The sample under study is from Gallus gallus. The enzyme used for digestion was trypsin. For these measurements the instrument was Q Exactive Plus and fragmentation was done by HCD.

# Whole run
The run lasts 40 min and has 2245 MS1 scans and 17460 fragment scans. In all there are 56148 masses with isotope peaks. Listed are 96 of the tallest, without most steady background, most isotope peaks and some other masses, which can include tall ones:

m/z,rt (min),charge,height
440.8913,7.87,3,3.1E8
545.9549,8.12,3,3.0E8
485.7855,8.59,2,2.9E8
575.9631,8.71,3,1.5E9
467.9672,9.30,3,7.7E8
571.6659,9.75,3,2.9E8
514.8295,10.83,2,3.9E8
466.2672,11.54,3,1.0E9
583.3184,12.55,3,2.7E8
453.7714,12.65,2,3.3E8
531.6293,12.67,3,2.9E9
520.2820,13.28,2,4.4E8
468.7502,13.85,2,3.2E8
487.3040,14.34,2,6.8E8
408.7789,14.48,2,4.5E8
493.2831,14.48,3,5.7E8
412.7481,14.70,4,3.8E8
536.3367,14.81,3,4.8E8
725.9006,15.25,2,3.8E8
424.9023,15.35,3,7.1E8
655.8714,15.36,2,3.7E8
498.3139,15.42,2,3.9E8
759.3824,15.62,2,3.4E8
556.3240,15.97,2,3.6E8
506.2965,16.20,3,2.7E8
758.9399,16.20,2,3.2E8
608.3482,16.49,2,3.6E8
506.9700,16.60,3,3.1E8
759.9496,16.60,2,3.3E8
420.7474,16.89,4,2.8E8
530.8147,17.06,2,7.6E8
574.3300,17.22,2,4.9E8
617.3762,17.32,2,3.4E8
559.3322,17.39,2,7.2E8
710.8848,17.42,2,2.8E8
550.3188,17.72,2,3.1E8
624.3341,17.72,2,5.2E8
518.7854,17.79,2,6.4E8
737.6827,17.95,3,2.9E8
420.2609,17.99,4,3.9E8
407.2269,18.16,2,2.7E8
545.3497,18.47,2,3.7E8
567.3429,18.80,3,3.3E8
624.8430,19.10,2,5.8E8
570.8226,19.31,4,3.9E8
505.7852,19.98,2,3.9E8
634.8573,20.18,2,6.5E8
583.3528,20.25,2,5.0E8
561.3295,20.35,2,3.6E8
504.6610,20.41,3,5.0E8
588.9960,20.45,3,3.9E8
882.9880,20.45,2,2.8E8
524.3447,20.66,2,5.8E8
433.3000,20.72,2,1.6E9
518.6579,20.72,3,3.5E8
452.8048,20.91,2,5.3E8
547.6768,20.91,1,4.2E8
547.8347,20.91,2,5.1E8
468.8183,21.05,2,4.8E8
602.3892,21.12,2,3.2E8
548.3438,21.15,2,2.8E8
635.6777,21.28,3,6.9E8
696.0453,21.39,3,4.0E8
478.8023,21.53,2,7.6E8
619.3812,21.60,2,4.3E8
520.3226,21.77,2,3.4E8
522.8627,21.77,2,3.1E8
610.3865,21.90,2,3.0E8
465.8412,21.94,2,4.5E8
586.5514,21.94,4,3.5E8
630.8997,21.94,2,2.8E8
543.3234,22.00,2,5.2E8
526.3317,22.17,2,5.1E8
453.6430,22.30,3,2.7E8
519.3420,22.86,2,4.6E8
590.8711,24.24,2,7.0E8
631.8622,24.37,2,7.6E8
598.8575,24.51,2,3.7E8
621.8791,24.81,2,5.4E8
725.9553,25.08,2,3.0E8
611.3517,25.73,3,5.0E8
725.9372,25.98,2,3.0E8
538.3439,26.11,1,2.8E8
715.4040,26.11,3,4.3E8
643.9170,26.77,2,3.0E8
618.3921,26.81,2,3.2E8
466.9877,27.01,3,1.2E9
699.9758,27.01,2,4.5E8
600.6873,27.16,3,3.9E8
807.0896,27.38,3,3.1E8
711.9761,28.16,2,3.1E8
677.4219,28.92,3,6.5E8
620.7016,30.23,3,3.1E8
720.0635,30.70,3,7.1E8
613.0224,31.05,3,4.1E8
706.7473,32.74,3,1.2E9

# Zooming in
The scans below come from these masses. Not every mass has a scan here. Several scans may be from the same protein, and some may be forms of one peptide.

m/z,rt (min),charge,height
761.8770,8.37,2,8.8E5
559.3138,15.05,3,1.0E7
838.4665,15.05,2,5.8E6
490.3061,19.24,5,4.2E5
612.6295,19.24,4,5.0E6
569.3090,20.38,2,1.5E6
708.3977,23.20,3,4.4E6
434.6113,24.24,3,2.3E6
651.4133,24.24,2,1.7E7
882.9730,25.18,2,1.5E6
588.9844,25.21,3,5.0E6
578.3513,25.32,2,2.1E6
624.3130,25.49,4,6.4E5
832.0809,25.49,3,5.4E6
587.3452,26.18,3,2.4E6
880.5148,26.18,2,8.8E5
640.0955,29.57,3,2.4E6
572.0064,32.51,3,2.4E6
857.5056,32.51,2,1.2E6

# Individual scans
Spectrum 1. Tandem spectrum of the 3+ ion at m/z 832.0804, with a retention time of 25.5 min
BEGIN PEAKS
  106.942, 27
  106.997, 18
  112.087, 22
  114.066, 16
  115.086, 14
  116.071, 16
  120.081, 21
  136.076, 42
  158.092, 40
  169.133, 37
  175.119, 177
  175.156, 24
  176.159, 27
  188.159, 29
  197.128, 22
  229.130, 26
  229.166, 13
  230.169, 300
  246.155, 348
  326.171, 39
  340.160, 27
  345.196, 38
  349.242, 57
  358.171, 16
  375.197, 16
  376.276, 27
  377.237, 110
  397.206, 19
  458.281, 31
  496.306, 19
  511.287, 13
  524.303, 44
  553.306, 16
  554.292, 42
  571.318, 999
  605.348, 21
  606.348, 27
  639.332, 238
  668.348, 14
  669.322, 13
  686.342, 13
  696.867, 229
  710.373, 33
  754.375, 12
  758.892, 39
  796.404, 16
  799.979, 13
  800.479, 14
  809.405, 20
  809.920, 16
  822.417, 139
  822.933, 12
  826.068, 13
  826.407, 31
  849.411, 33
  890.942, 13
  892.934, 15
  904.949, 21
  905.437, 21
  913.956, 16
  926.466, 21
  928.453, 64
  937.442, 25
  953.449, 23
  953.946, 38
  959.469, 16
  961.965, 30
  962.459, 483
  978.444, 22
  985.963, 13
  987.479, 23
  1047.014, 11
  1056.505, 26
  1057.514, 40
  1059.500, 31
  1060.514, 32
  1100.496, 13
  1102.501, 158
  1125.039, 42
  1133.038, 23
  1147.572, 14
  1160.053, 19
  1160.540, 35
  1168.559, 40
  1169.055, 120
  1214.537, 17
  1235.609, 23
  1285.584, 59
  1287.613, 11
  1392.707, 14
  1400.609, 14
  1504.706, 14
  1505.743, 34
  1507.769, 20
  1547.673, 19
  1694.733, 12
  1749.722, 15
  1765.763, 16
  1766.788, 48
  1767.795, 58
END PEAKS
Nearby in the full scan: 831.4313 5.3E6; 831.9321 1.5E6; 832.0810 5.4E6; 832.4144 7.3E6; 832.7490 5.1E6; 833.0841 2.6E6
Marked peaks: 175.12 [y1 +R]; 246.16 [y2 +A]; 375.20 [y3 +E]; 571.32 [y5 +PV]; 686.34 [y6 +D]; 849.41 [y7 +Y]; 978.44 [y8 +E]; 668.35 [y9²⁺ +K(tmt)]; 696.87 [y10²⁺ +G]; 1507.77 [y11 +D]; 754.38 [y11²⁺]; 892.93 [y13²⁺ +NY]; 928.45 [y14²⁺ +A]; 985.96 [y15²⁺ +D]; 1059.50 [y16²⁺ +F]; 377.24 [b1 +(tmt)-F]; 524.30 [b2 +F]; 639.33 [b3 +D]; 710.37 [b4 +A]; 987.48 [b6 +NY]; 1102.50 [b7 +D]; 758.89 [b9²⁺ +GK(tmt)]; 904.95 [b11²⁺ +EY]; 962.46 [b12²⁺ +D]; 1060.51 [b14²⁺ +PV]; 1125.04 [b15²⁺ +E]; 158.09 [y1-NH3]; 229.13 [y2-NH3]; 358.17 [y3-NH3]; 553.31 [y5-H2O]; 554.29 [y5-NH3]; 669.32 [y6-NH3]; 953.45 [b12-H2O²⁺]; 953.95 [b12-NH3²⁺]; 349.24 [a1]; 496.31 [a2]; 826.07 [precursor-H2O³⁺]; 826.41 [precursor-NH3³⁺]; 169.13 [int. PV-CO]; 197.13 [int. PV]; 326.17 [int. PVE]; 397.21 [int. PVEA]; 112.09 [Imm-R-NH3]; 120.08 [Imm-F]; 136.08 [Imm-Y]; 230.17 [whole tag]
Rank 1: (tmt)-FFDANYDGK(tmt)EYDPVEAR
ID confidence: confident, 99%

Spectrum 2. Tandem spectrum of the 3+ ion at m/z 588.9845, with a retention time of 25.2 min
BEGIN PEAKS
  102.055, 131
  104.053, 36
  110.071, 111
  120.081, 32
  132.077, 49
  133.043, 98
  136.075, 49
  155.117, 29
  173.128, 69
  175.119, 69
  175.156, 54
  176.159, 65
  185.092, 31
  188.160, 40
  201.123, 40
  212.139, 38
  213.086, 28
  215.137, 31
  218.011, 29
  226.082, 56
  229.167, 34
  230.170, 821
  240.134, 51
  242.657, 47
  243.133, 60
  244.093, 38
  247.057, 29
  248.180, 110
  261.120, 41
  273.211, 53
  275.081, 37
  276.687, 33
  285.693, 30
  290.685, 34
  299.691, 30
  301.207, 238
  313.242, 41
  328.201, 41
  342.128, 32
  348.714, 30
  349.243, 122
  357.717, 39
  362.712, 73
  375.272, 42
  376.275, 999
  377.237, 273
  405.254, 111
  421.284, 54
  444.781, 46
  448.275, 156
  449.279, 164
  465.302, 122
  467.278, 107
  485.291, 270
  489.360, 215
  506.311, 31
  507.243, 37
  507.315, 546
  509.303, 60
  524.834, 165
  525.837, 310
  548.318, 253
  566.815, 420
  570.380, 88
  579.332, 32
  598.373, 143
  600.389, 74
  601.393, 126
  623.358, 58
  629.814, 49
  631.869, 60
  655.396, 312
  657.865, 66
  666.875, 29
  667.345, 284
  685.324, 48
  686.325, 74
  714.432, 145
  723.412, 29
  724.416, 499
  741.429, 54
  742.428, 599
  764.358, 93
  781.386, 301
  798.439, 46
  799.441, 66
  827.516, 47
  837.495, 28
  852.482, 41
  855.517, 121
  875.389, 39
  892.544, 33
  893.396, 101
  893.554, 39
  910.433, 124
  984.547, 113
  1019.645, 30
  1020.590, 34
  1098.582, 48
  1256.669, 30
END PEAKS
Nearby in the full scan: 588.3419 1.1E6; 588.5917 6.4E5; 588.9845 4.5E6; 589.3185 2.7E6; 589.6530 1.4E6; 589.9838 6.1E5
Marked peaks: 376.28 [y1 +K(tmt)]; 507.32 [y2 +M]; 667.35 [y3 +C(cam)]; 781.39 [y4 +N]; 910.43 [y5 +E]; 301.21 [b1 +(tmt)-A]; 485.29 [b3 +PS]; 598.37 [b4 +L]; 655.40 [b5 +G]; 742.43 [b6 +S]; 855.52 [b7 +L]; 984.55 [b8 +E]; 764.36 [y4-NH3]; 893.40 [y5-NH3]; 467.28 [b3-H2O]; 724.42 [b6-H2O]; 837.50 [b7-H2O]; 273.21 [a1]; 570.38 [a4]; 714.43 [a6]; 827.52 [a7]; 173.13 [int. SL-CO]; 185.09 [int. PS]; 201.12 [int. SL]; 215.14 [int. LE-CO]; 226.08 [int. EN-H2O]; 243.13 [int. LE]; 244.09 [int. EN]; 275.08 [int. NC(cam)]; 102.06 [Imm-E]; 104.05 [Imm-M]; 133.04 [Imm-C(cam)]; 230.17 [whole tag]
Rank 1: (tmt)-APSLGSLENC(cam)MK(tmt)
ID confidence: confident, 99%

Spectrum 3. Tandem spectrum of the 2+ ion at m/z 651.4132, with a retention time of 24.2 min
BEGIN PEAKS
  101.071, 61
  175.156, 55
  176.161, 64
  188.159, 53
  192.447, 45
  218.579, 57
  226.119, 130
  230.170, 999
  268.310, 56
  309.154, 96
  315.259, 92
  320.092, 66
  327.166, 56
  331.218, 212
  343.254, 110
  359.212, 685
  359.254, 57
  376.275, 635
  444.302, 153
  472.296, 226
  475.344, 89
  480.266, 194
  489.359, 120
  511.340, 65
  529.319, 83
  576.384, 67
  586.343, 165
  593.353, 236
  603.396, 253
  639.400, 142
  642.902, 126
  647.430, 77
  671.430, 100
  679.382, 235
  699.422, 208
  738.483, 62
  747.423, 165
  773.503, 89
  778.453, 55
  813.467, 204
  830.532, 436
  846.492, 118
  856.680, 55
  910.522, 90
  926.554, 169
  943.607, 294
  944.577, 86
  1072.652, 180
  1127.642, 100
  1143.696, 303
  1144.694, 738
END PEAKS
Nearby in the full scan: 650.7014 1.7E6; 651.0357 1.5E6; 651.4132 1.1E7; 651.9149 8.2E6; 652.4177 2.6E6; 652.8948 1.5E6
Marked peaks: 376.28 [y1 +K(tmt)]; 489.36 [y2 +L]; 603.40 [y3 +N]; 773.50 [y5 +GI]; 830.53 [y6 +G]; 943.61 [y7 +I]; 359.21 [b1 +(tmt)-E]; 472.30 [b2 +I]; 529.32 [b3 +G]; 586.34 [b4 +G]; 699.42 [b5 +I]; 813.47 [b6 +N]; 926.55 [b7 +L]; 359.25 [y1-NH3]; 331.22 [a1]; 444.30 [a2]; 671.43 [a5]; 642.90 [precursor-NH3²⁺]; 230.17 [whole tag]
Rank 1: (tmt)-EIGGINLK(tmt)
ID confidence: confident, 99%

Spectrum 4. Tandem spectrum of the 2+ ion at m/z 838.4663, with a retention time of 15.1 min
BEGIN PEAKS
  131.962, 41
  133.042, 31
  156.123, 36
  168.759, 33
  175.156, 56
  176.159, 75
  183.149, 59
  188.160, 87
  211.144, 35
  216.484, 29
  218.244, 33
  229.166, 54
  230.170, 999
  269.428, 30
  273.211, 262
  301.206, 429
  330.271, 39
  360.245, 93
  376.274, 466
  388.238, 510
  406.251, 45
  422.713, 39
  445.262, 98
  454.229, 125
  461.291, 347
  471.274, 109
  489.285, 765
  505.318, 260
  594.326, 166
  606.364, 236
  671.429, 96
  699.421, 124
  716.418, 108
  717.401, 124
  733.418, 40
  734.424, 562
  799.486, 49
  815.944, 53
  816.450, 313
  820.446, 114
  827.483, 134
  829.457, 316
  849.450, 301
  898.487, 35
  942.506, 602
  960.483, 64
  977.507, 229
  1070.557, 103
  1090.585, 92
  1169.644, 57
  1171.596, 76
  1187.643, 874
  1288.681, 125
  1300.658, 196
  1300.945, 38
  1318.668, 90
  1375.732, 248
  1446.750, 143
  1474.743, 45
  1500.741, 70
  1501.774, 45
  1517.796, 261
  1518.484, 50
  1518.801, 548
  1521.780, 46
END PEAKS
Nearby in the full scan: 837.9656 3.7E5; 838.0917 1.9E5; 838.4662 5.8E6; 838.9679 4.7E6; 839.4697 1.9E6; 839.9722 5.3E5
Marked peaks: 376.27 [y1 +K(tmt)]; 505.32 [y2 +E]; 606.36 [y3 +T]; 734.42 [y4 +Q]; 849.45 [y5 +D]; 977.51 [y6 +Q]; 1090.59 [y7 +L]; 1187.64 [y8 +P]; 594.33 [y8²⁺]; 1288.68 [y9 +T]; 1375.73 [y10 +S]; 301.21 [b1 +(tmt)-A]; 388.24 [b2 +S]; 489.29 [b3 +T]; 699.42 [b5 +PL]; 827.48 [b6 +Q]; 942.51 [b7 +D]; 1070.56 [b8 +Q]; 1300.66 [b10 +TE]; 716.42 [y4-H2O]; 717.40 [y4-NH3]; 960.48 [y6-NH3]; 1169.64 [y8-H2O]; 471.27 [b3-H2O]; 273.21 [a1]; 360.25 [a2]; 461.29 [a3]; 671.43 [a5]; 799.49 [a6]; 829.46 [precursor-H2O²⁺]; 183.15 [int. PL-CO]; 211.14 [int. PL]; 454.23 [int. PLQD]; 230.17 [whole tag]
Rank 1: (tmt)-ASTPLQDQTEK(tmt)
ID confidence: confident, 99%

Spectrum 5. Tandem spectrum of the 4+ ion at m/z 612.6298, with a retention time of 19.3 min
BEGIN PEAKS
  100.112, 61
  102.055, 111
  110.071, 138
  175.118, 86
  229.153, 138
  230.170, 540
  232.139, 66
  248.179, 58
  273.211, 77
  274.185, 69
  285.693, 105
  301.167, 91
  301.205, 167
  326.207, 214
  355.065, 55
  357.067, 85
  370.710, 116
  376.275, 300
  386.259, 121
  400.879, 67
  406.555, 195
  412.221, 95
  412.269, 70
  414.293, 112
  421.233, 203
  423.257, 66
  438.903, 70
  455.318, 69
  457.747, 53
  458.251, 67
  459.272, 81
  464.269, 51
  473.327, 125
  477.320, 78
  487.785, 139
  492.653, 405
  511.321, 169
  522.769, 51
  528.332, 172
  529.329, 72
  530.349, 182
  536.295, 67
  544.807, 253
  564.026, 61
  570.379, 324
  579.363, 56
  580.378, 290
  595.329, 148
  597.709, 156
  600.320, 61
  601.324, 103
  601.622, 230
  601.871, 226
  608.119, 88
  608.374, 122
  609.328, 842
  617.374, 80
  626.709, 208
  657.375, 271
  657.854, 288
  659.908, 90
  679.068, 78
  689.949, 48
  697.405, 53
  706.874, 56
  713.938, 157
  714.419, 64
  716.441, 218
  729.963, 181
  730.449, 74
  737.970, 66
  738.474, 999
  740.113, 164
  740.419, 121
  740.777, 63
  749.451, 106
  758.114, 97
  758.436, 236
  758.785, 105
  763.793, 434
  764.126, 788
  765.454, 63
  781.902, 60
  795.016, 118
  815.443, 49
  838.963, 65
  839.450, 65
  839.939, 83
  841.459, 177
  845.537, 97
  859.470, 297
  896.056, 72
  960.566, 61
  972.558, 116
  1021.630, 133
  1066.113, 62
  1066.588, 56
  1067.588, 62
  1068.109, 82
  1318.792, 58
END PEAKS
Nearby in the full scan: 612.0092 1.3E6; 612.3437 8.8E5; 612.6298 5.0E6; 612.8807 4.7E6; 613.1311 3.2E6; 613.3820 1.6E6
Marked peaks: 376.28 [y1 +K(tmt)]; 473.33 [y2 +P]; 570.38 [y3 +P]; 285.69 [y3²⁺]; 412.27 [y5²⁺ +PR]; 1021.63 [y7 +PT]; 511.32 [y7²⁺]; 689.95 [y8²⁺ +K(tmt)]; 738.47 [y9²⁺ +P]; 492.65 [y9³⁺]; 795.02 [y10²⁺ +L]; 530.35 [y10³⁺]; 845.54 [y11²⁺ +T]; 564.03 [y11³⁺]; 896.06 [y12²⁺ +T]; 597.71 [y12³⁺]; 716.44 [y15³⁺ +LNE]; 301.21 [b1 +(tmt)-A]; 414.29 [b2 +L]; 528.33 [b3 +N]; 657.38 [b4 +E]; 859.47 [b6 +TT]; 972.56 [b7 +L]; 713.94 [b9²⁺ +PK(tmt)]; 626.71 [b13³⁺]; 455.32 [y2-H2O]; 729.96 [y9-NH3²⁺]; 740.42 [b5-H2O]; 841.46 [b6-H2O]; 273.21 [a1]; 608.12 [precursor-H2O⁴⁺]; 608.37 [precursor-NH3⁴⁺]; 102.06 [Imm-E]; 230.17 [whole tag]
Rank 1: (tmt)-ALNETTLPK(tmt)PTPRPPK(tmt)
ID confidence: confident, 99%

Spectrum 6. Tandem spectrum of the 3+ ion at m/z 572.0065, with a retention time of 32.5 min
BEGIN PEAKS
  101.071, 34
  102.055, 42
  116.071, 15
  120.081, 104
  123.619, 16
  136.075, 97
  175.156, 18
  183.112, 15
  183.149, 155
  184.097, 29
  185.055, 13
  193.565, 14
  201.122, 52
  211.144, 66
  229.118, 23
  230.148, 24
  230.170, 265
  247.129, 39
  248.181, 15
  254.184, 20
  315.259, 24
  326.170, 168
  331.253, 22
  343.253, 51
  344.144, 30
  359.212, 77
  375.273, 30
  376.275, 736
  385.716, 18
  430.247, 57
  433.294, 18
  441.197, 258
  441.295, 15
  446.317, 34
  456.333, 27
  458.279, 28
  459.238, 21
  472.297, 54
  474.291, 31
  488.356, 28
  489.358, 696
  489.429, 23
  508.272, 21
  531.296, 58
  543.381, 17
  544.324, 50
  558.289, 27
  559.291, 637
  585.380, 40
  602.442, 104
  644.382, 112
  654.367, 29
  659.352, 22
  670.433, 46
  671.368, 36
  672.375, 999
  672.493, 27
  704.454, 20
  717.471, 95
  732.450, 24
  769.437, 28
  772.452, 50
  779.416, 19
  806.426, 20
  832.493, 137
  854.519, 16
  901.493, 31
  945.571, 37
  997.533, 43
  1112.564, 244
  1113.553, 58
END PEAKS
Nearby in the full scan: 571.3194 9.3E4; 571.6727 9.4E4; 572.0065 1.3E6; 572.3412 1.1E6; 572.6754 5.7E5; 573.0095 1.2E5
Marked peaks: 376.28 [y1 +K(tmt)]; 489.36 [y2 +L]; 602.44 [y3 +L]; 717.47 [y4 +D]; 832.49 [y5 +D]; 945.57 [y6 +L]; 359.21 [b1 +(tmt)-E]; 430.25 [b2 +A]; 559.29 [b3 +E]; 672.38 [b4 +L]; 997.53 [b7 +PLD]; 1112.56 [b8 +D]; 654.37 [b4-H2O]; 531.30 [a3]; 644.38 [a4]; 183.15 [int. LP-CO]; 201.12 [int. LD-CO]; 211.14 [int. LP]; 229.12 [int. LD]; 326.17 [int. PLD]; 344.14 [int. LDD]; 441.20 [int. PLDD]; 102.06 [Imm-E]; 230.17 [whole tag]
Rank 1: (tmt)-EAELPLDDLLK(tmt)
ID confidence: confident, 99%

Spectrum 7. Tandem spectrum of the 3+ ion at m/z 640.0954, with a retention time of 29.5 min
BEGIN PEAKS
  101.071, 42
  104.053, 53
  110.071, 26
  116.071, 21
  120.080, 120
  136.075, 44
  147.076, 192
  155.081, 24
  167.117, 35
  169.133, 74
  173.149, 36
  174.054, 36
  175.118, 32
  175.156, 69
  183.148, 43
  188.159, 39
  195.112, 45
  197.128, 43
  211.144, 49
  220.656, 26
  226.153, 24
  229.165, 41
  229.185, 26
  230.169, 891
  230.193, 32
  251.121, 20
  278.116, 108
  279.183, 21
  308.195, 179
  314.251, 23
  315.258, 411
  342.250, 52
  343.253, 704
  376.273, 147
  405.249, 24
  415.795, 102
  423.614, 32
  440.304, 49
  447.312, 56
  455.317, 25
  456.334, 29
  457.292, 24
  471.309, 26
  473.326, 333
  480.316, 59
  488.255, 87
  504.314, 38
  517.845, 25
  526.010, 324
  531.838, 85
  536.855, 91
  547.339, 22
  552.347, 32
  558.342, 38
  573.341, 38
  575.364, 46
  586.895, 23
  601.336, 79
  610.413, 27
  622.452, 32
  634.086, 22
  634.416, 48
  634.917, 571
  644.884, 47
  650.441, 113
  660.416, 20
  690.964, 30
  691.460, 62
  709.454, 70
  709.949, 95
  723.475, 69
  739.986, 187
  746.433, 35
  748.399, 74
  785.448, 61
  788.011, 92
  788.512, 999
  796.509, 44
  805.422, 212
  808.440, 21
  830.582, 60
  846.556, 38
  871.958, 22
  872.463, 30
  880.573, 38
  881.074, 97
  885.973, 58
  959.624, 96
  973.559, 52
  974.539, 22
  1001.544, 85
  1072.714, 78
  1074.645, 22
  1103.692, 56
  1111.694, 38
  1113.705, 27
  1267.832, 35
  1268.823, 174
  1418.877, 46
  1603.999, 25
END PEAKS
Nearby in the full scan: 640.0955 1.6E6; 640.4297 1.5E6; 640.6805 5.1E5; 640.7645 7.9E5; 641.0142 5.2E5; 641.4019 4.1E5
Marked peaks: 376.27 [y1 +K(tmt)]; 473.33 [y2 +P]; 830.58 [y3 +K(tmt)]; 415.80 [y3²⁺]; 959.62 [y4 +E]; 480.32 [y4²⁺]; 1072.71 [y5 +I]; 536.86 [y5²⁺]; 1268.82 [y7 +PV]; 634.92 [y7²⁺]; 691.46 [y8²⁺ +L]; 739.99 [y9²⁺ +P]; 788.51 [y10²⁺ +P]; 526.01 [y10³⁺]; 343.25 [b1 +(tmt)-L]; 440.30 [b2 +P]; 650.44 [b4 +PL]; 846.56 [b6 +PV]; 723.48 [b9²⁺ +IEK(tmt)]; 455.32 [y2-H2O]; 471.31 [y4-H2O²⁺]; 315.26 [a1]; 634.09 [precursor-H2O³⁺]; 634.42 [precursor-NH3³⁺]; 167.12 [int. PP-CO]; 169.13 [int. PV-CO]; 183.15 [int. PL-CO]; 195.11 [int. PP]; 197.13 [int. PV]; 211.14 [int. PL]; 308.20 [int. PPL]; 405.25 [int. PPLP]; 504.31 [int. PPLPV]; 796.51 [int. PVIEK(tmt)]; 230.17 [whole tag]
Rank 1: (tmt)-LPPLPVIEK(tmt)PK(tmt)
ID confidence: confident, 99%

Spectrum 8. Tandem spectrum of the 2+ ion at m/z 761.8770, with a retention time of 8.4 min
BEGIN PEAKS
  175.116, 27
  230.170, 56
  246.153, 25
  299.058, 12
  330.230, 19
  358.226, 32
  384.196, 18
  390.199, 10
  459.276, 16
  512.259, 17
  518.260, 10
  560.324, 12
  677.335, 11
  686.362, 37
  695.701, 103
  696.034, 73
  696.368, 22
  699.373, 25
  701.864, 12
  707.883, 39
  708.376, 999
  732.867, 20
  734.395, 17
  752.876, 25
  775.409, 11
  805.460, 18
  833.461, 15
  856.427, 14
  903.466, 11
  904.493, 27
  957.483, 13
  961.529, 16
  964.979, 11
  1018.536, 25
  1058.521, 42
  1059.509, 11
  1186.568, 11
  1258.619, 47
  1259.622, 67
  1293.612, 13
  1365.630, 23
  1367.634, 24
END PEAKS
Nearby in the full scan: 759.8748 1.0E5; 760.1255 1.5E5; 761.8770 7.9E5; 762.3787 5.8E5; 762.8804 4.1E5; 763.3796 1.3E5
Marked peaks: 175.12 [y1 +R]; 246.15 [y2 +A]; 390.20 [b1 +(tmt)-C(cam)]; 518.26 [b2 +Q]; 775.41 [b5 +ASV]; 903.47 [b6 +Q]; 752.88 [precursor-H2O²⁺]; 230.17 [whole tag]
Rank 1: (tmt)-C(cam)QASVQGTSEAR
ID confidence: leaning, 75%

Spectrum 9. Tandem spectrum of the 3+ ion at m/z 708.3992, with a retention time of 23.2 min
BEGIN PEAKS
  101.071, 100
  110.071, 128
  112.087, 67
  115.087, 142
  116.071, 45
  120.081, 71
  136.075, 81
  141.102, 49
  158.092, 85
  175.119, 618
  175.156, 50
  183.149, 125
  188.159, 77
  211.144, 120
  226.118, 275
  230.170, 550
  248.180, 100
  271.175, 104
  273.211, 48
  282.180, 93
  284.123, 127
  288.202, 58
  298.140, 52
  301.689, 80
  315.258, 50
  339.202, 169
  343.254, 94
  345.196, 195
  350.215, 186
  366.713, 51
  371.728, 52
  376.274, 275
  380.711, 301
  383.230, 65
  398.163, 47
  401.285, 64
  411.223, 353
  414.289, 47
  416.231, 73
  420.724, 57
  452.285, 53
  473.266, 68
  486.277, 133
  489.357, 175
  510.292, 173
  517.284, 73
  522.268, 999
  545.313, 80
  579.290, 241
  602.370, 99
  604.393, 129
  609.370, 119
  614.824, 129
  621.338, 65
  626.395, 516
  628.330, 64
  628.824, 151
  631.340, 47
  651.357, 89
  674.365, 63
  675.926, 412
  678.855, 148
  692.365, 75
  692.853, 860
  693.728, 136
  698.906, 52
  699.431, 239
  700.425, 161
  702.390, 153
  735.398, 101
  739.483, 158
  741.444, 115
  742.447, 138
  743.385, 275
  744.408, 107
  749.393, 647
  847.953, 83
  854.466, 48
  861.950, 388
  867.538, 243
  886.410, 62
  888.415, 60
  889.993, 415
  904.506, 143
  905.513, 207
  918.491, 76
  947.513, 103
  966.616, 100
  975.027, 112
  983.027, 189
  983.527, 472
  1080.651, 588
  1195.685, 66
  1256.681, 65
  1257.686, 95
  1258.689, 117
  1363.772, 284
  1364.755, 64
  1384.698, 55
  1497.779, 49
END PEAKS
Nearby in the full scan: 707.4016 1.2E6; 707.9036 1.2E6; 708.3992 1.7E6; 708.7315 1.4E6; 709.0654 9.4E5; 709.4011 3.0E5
Marked peaks: 175.12 [y1 +R]; 288.20 [y2 +I]; 401.29 [y3 +L]; 626.40 [y5 +PQ]; 739.48 [y6 +I]; 867.54 [y7 +Q]; 966.62 [y8 +V]; 1080.65 [y9 +N]; 1195.69 [y10 +D]; 1363.77 [y12 +PA]; 889.99 [y16²⁺]; 345.20 [b1 +(tmt)-D]; 416.23 [b2 +A]; 517.28 [b3 +T]; 380.71 [b5²⁺ +SR]; 522.27 [b8²⁺ +PAD]; 579.29 [b9²⁺ +N]; 628.82 [b10²⁺ +V]; 1384.70 [b11 +Q]; 692.85 [b11²⁺]; 1497.78 [b12 +I]; 749.39 [b12²⁺]; 861.95 [b14²⁺ +PQ]; 918.49 [b15²⁺ +L]; 975.03 [b16²⁺ +I]; 158.09 [y1-NH3]; 271.18 [y2-NH3]; 609.37 [y5-NH3]; 743.39 [b5-NH3]; 420.72 [b6-NH3²⁺]; 702.39 [precursor-H2O³⁺]; 183.15 [int. IP-CO]; 211.14 [int. IP]; 226.12 [int. PQ]; 284.12 [int. PAD]; 339.20 [int. QIP]; 398.16 [int. PADN]; 452.29 [int. IPQL]; 101.07 [Imm-Q]; 112.09 [Imm-R-NH3]; 230.17 [whole tag]
Rank 1: (tmt)-DATSRPADNVQIPQLIR
ID confidence: confident, 99%

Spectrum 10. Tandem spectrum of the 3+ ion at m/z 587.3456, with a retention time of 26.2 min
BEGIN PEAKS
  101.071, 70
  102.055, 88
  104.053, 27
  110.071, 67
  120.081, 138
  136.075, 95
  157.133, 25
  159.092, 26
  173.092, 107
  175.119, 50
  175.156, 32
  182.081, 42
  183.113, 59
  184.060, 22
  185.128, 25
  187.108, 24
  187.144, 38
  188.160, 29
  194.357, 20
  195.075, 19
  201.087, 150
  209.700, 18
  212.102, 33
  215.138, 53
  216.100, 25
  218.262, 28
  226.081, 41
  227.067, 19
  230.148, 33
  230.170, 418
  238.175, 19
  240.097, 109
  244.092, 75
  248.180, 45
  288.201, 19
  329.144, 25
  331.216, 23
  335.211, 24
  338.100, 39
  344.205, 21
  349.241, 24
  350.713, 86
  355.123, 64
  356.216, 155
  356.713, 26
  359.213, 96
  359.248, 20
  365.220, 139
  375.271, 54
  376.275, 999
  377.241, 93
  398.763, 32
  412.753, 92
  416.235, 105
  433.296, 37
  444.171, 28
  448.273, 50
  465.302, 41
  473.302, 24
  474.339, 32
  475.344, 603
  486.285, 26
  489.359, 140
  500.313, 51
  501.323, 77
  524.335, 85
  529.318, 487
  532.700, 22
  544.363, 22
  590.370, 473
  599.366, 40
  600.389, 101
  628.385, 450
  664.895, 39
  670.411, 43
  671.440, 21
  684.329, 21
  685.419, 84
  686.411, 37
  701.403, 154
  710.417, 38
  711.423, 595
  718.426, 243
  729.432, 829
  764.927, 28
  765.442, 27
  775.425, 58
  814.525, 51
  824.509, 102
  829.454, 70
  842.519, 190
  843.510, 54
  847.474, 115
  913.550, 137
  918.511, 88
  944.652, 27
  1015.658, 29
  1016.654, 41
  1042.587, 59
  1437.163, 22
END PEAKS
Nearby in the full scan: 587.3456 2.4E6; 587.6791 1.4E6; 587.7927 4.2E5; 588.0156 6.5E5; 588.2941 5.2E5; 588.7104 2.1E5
Marked peaks: 376.28 [y1 +K(tmt)]; 475.34 [y2 +V]; 238.18 [y2²⁺]; 590.37 [y3 +D]; 718.43 [y4 +Q]; 847.47 [y5 +E]; 918.51 [y6 +A]; 701.40 [y11²⁺]; 359.21 [b1 +(tmt)-E]; 416.24 [b2 +G]; 529.32 [b3 +I]; 628.39 [b4 +V]; 729.43 [b5 +T]; 842.52 [b6 +I]; 913.55 [b7 +A]; 1042.59 [b8 +E]; 359.25 [y1-NH3]; 350.71 [y4-H2O²⁺]; 829.45 [y5-H2O]; 711.42 [b5-H2O]; 824.51 [b6-H2O]; 331.22 [a1]; 501.32 [a3]; 600.39 [a4]; 814.53 [a6]; 157.13 [int. IA-CO]; 173.09 [int. AE-CO]; 185.13 [int. IA]; 187.14 [int. TI-CO]; 201.09 [int. AE]; 215.14 [int. TI]; 244.09 [int. QD]; 329.14 [int. AEQ]; 444.17 [int. AEQD]; 101.07 [Imm-Q]; 102.06 [Imm-E]; 230.17 [whole tag]
Rank 1: (tmt)-EGIVTIAEQDVK(tmt)
ID confidence: confident, 99%

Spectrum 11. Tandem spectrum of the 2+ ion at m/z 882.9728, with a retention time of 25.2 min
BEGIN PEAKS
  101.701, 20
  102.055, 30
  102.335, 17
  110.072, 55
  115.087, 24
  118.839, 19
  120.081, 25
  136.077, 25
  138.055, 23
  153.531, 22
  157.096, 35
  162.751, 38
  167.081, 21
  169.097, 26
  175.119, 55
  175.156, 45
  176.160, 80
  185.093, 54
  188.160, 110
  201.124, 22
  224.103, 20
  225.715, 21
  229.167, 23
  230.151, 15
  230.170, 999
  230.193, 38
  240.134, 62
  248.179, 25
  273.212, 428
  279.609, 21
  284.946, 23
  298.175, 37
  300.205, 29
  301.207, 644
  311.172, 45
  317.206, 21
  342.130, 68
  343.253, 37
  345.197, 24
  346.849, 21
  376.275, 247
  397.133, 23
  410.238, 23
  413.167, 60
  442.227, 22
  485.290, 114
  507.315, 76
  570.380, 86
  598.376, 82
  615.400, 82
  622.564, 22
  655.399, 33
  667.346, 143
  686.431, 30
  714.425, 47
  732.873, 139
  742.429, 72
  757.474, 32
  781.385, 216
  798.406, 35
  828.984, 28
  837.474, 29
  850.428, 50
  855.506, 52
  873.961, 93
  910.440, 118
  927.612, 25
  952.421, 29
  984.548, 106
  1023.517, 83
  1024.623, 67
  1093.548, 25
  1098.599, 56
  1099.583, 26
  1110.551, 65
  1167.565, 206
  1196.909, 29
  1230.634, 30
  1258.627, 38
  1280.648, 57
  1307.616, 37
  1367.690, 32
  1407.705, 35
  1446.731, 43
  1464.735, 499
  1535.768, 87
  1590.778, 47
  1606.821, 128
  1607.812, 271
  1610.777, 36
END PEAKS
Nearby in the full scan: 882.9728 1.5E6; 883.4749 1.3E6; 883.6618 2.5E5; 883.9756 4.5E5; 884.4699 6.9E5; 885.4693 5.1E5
The same neutral mass as scan 2, at another charge and at about the same time. Recurring here: scan 2's b6, b7, b8, y1, y2, y3, y4 and y5.
Marked peaks: 376.28 [y1 +K(tmt)]; 507.32 [y2 +M]; 667.35 [y3 +C(cam)]; 781.39 [y4 +N]; 910.44 [y5 +E]; 1023.52 [y6 +L]; 1110.55 [y7 +S]; 1167.57 [y8 +G]; 1280.65 [y9 +L]; 1367.69 [y10 +S]; 1464.74 [y11 +P]; 732.87 [y11²⁺]; 301.21 [b1 +(tmt)-A]; 485.29 [b3 +PS]; 598.38 [b4 +L]; 655.40 [b5 +G]; 742.43 [b6 +S]; 855.51 [b7 +L]; 984.55 [b8 +E]; 1098.60 [b9 +N]; 1258.63 [b10 +C(cam)]; 1446.73 [y11-H2O]; 273.21 [a1]; 570.38 [a4]; 1230.63 [a10]; 873.96 [precursor-H2O²⁺]; 157.10 [int. PS-CO]; 167.08 [int. PS-H2O]; 185.09 [int. PS]; 201.12 [int. SL]; 298.18 [int. PSL]; 442.23 [int. PSLGS]; 102.06 [Imm-E]; 230.17 [whole tag]
Rank 1: (tmt)-APSLGSLENC(cam)MK(tmt)
ID confidence: confident, 99%

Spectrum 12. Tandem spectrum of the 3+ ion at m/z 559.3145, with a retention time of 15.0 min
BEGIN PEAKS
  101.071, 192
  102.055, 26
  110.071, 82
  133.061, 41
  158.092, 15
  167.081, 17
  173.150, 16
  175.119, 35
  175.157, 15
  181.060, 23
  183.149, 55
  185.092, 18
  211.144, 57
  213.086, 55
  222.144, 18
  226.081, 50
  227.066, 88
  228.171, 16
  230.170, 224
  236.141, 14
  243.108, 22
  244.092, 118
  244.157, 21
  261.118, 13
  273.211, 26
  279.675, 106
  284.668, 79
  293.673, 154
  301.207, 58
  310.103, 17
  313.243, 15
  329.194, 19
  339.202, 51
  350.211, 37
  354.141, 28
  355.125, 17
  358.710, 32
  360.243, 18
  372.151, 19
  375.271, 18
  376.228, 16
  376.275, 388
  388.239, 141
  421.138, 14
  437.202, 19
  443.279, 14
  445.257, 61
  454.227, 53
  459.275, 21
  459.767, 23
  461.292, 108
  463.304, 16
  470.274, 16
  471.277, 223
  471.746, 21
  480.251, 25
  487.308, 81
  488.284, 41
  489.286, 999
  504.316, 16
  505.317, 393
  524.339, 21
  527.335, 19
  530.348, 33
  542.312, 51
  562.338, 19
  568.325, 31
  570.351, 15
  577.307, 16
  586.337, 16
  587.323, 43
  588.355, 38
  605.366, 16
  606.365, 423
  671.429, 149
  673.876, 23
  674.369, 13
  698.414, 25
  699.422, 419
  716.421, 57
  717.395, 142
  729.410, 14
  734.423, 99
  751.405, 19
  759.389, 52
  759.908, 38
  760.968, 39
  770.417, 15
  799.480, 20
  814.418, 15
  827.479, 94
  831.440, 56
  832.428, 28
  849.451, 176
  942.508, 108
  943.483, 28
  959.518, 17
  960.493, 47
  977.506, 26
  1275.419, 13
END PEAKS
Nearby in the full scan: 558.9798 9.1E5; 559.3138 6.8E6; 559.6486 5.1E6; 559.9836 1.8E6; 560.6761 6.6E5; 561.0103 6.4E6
The same neutral mass as scan 4, at another charge and at about the same time. The peaks in common include scan 4's b6, b7, y1, y2, y3, y4, y5 and y6.
Marked peaks: 376.28 [y1 +K(tmt)]; 505.32 [y2 +E]; 606.37 [y3 +T]; 734.42 [y4 +Q]; 849.45 [y5 +D]; 977.51 [y6 +Q]; 301.21 [b1 +(tmt)-A]; 388.24 [b2 +S]; 489.29 [b3 +T]; 586.34 [b4 +P]; 699.42 [b5 +L]; 827.48 [b6 +Q]; 942.51 [b7 +D]; 487.31 [y2-H2O]; 244.16 [y2-H2O²⁺]; 588.36 [y3-H2O]; 717.40 [y4-NH3]; 358.71 [y4-H2O²⁺]; 831.44 [y5-H2O]; 832.43 [y5-NH3]; 480.25 [y6-H2O²⁺]; 471.28 [b3-H2O]; 568.33 [b4-H2O]; 273.21 [a1]; 360.24 [a2]; 461.29 [a3]; 671.43 [a5]; 183.15 [int. PL-CO]; 211.14 [int. PL]; 244.09 [int. QD]; 339.20 [int. PLQ]; 372.15 [int. QDQ]; 454.23 [int. PLQD]; 101.07 [Imm-Q]; 102.06 [Imm-E]; 230.17 [whole tag]
Rank 1: (tmt)-ASTPLQDQTEK(tmt)
ID confidence: confident, 99%

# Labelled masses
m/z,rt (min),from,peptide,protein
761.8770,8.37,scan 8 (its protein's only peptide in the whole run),(tmt)-C(cam)QASVQGTSEAR (uncertain),"POMGNT2, if the peptide is right (rests on one peptide)"
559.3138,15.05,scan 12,(tmt)-ASTPLQDQTEK(tmt),STAU2
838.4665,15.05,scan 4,(tmt)-ASTPLQDQTEK(tmt),STAU2
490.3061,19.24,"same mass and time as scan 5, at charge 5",(tmt)-ALNETTLPK(tmt)PTPRPPK(tmt),STAU2
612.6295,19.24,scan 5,(tmt)-ALNETTLPK(tmt)PTPRPPK(tmt),STAU2
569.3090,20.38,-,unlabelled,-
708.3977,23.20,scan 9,(tmt)-DATSRPADNVQIPQLIR,SEC63
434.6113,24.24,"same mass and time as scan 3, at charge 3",(tmt)-EIGGINLK(tmt),SEC63
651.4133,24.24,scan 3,(tmt)-EIGGINLK(tmt),SEC63
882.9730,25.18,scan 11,(tmt)-APSLGSLENC(cam)MK(tmt),SEC63
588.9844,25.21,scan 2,(tmt)-APSLGSLENC(cam)MK(tmt),SEC63
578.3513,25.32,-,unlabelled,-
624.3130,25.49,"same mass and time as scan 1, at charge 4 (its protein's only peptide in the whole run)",(tmt)-FFDANYDGK(tmt)EYDPVEAR,MAPRE2 (rests on one peptide)
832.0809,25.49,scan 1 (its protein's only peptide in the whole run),(tmt)-FFDANYDGK(tmt)EYDPVEAR,MAPRE2 (rests on one peptide)
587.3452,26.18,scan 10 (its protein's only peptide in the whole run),(tmt)-EGIVTIAEQDVK(tmt),"Heat shock protein 75 kDa, mitochondrial (Q5ZMF6) (rests on one peptide)"
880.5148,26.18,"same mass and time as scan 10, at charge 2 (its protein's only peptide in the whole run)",(tmt)-EGIVTIAEQDVK(tmt),"Heat shock protein 75 kDa, mitochondrial (Q5ZMF6) (rests on one peptide)"
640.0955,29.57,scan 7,(tmt)-LPPLPVIEK(tmt)PK(tmt),STAU2
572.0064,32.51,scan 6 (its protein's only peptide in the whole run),(tmt)-EAELPLDDLLK(tmt),EP400 (rests on one peptide)
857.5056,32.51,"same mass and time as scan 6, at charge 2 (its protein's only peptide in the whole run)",(tmt)-EAELPLDDLLK(tmt),EP400 (rests on one peptide)

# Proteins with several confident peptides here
- Scans 2, 3, 9 and 11: 3 peptides of Translocation protein SEC63 homolog (SEC63, A0A8V0YP44). These scans cover residues 263-287 and 357-368 of its 750 residues.
- Scans 4, 5, 7 and 12: 3 peptides of Double-stranded RNA-binding protein Staufen homolog 2 (STAU2, A0A8V0XED3). These scans cover residues 95-110, 301-311 and 403-413 of its 634 residues.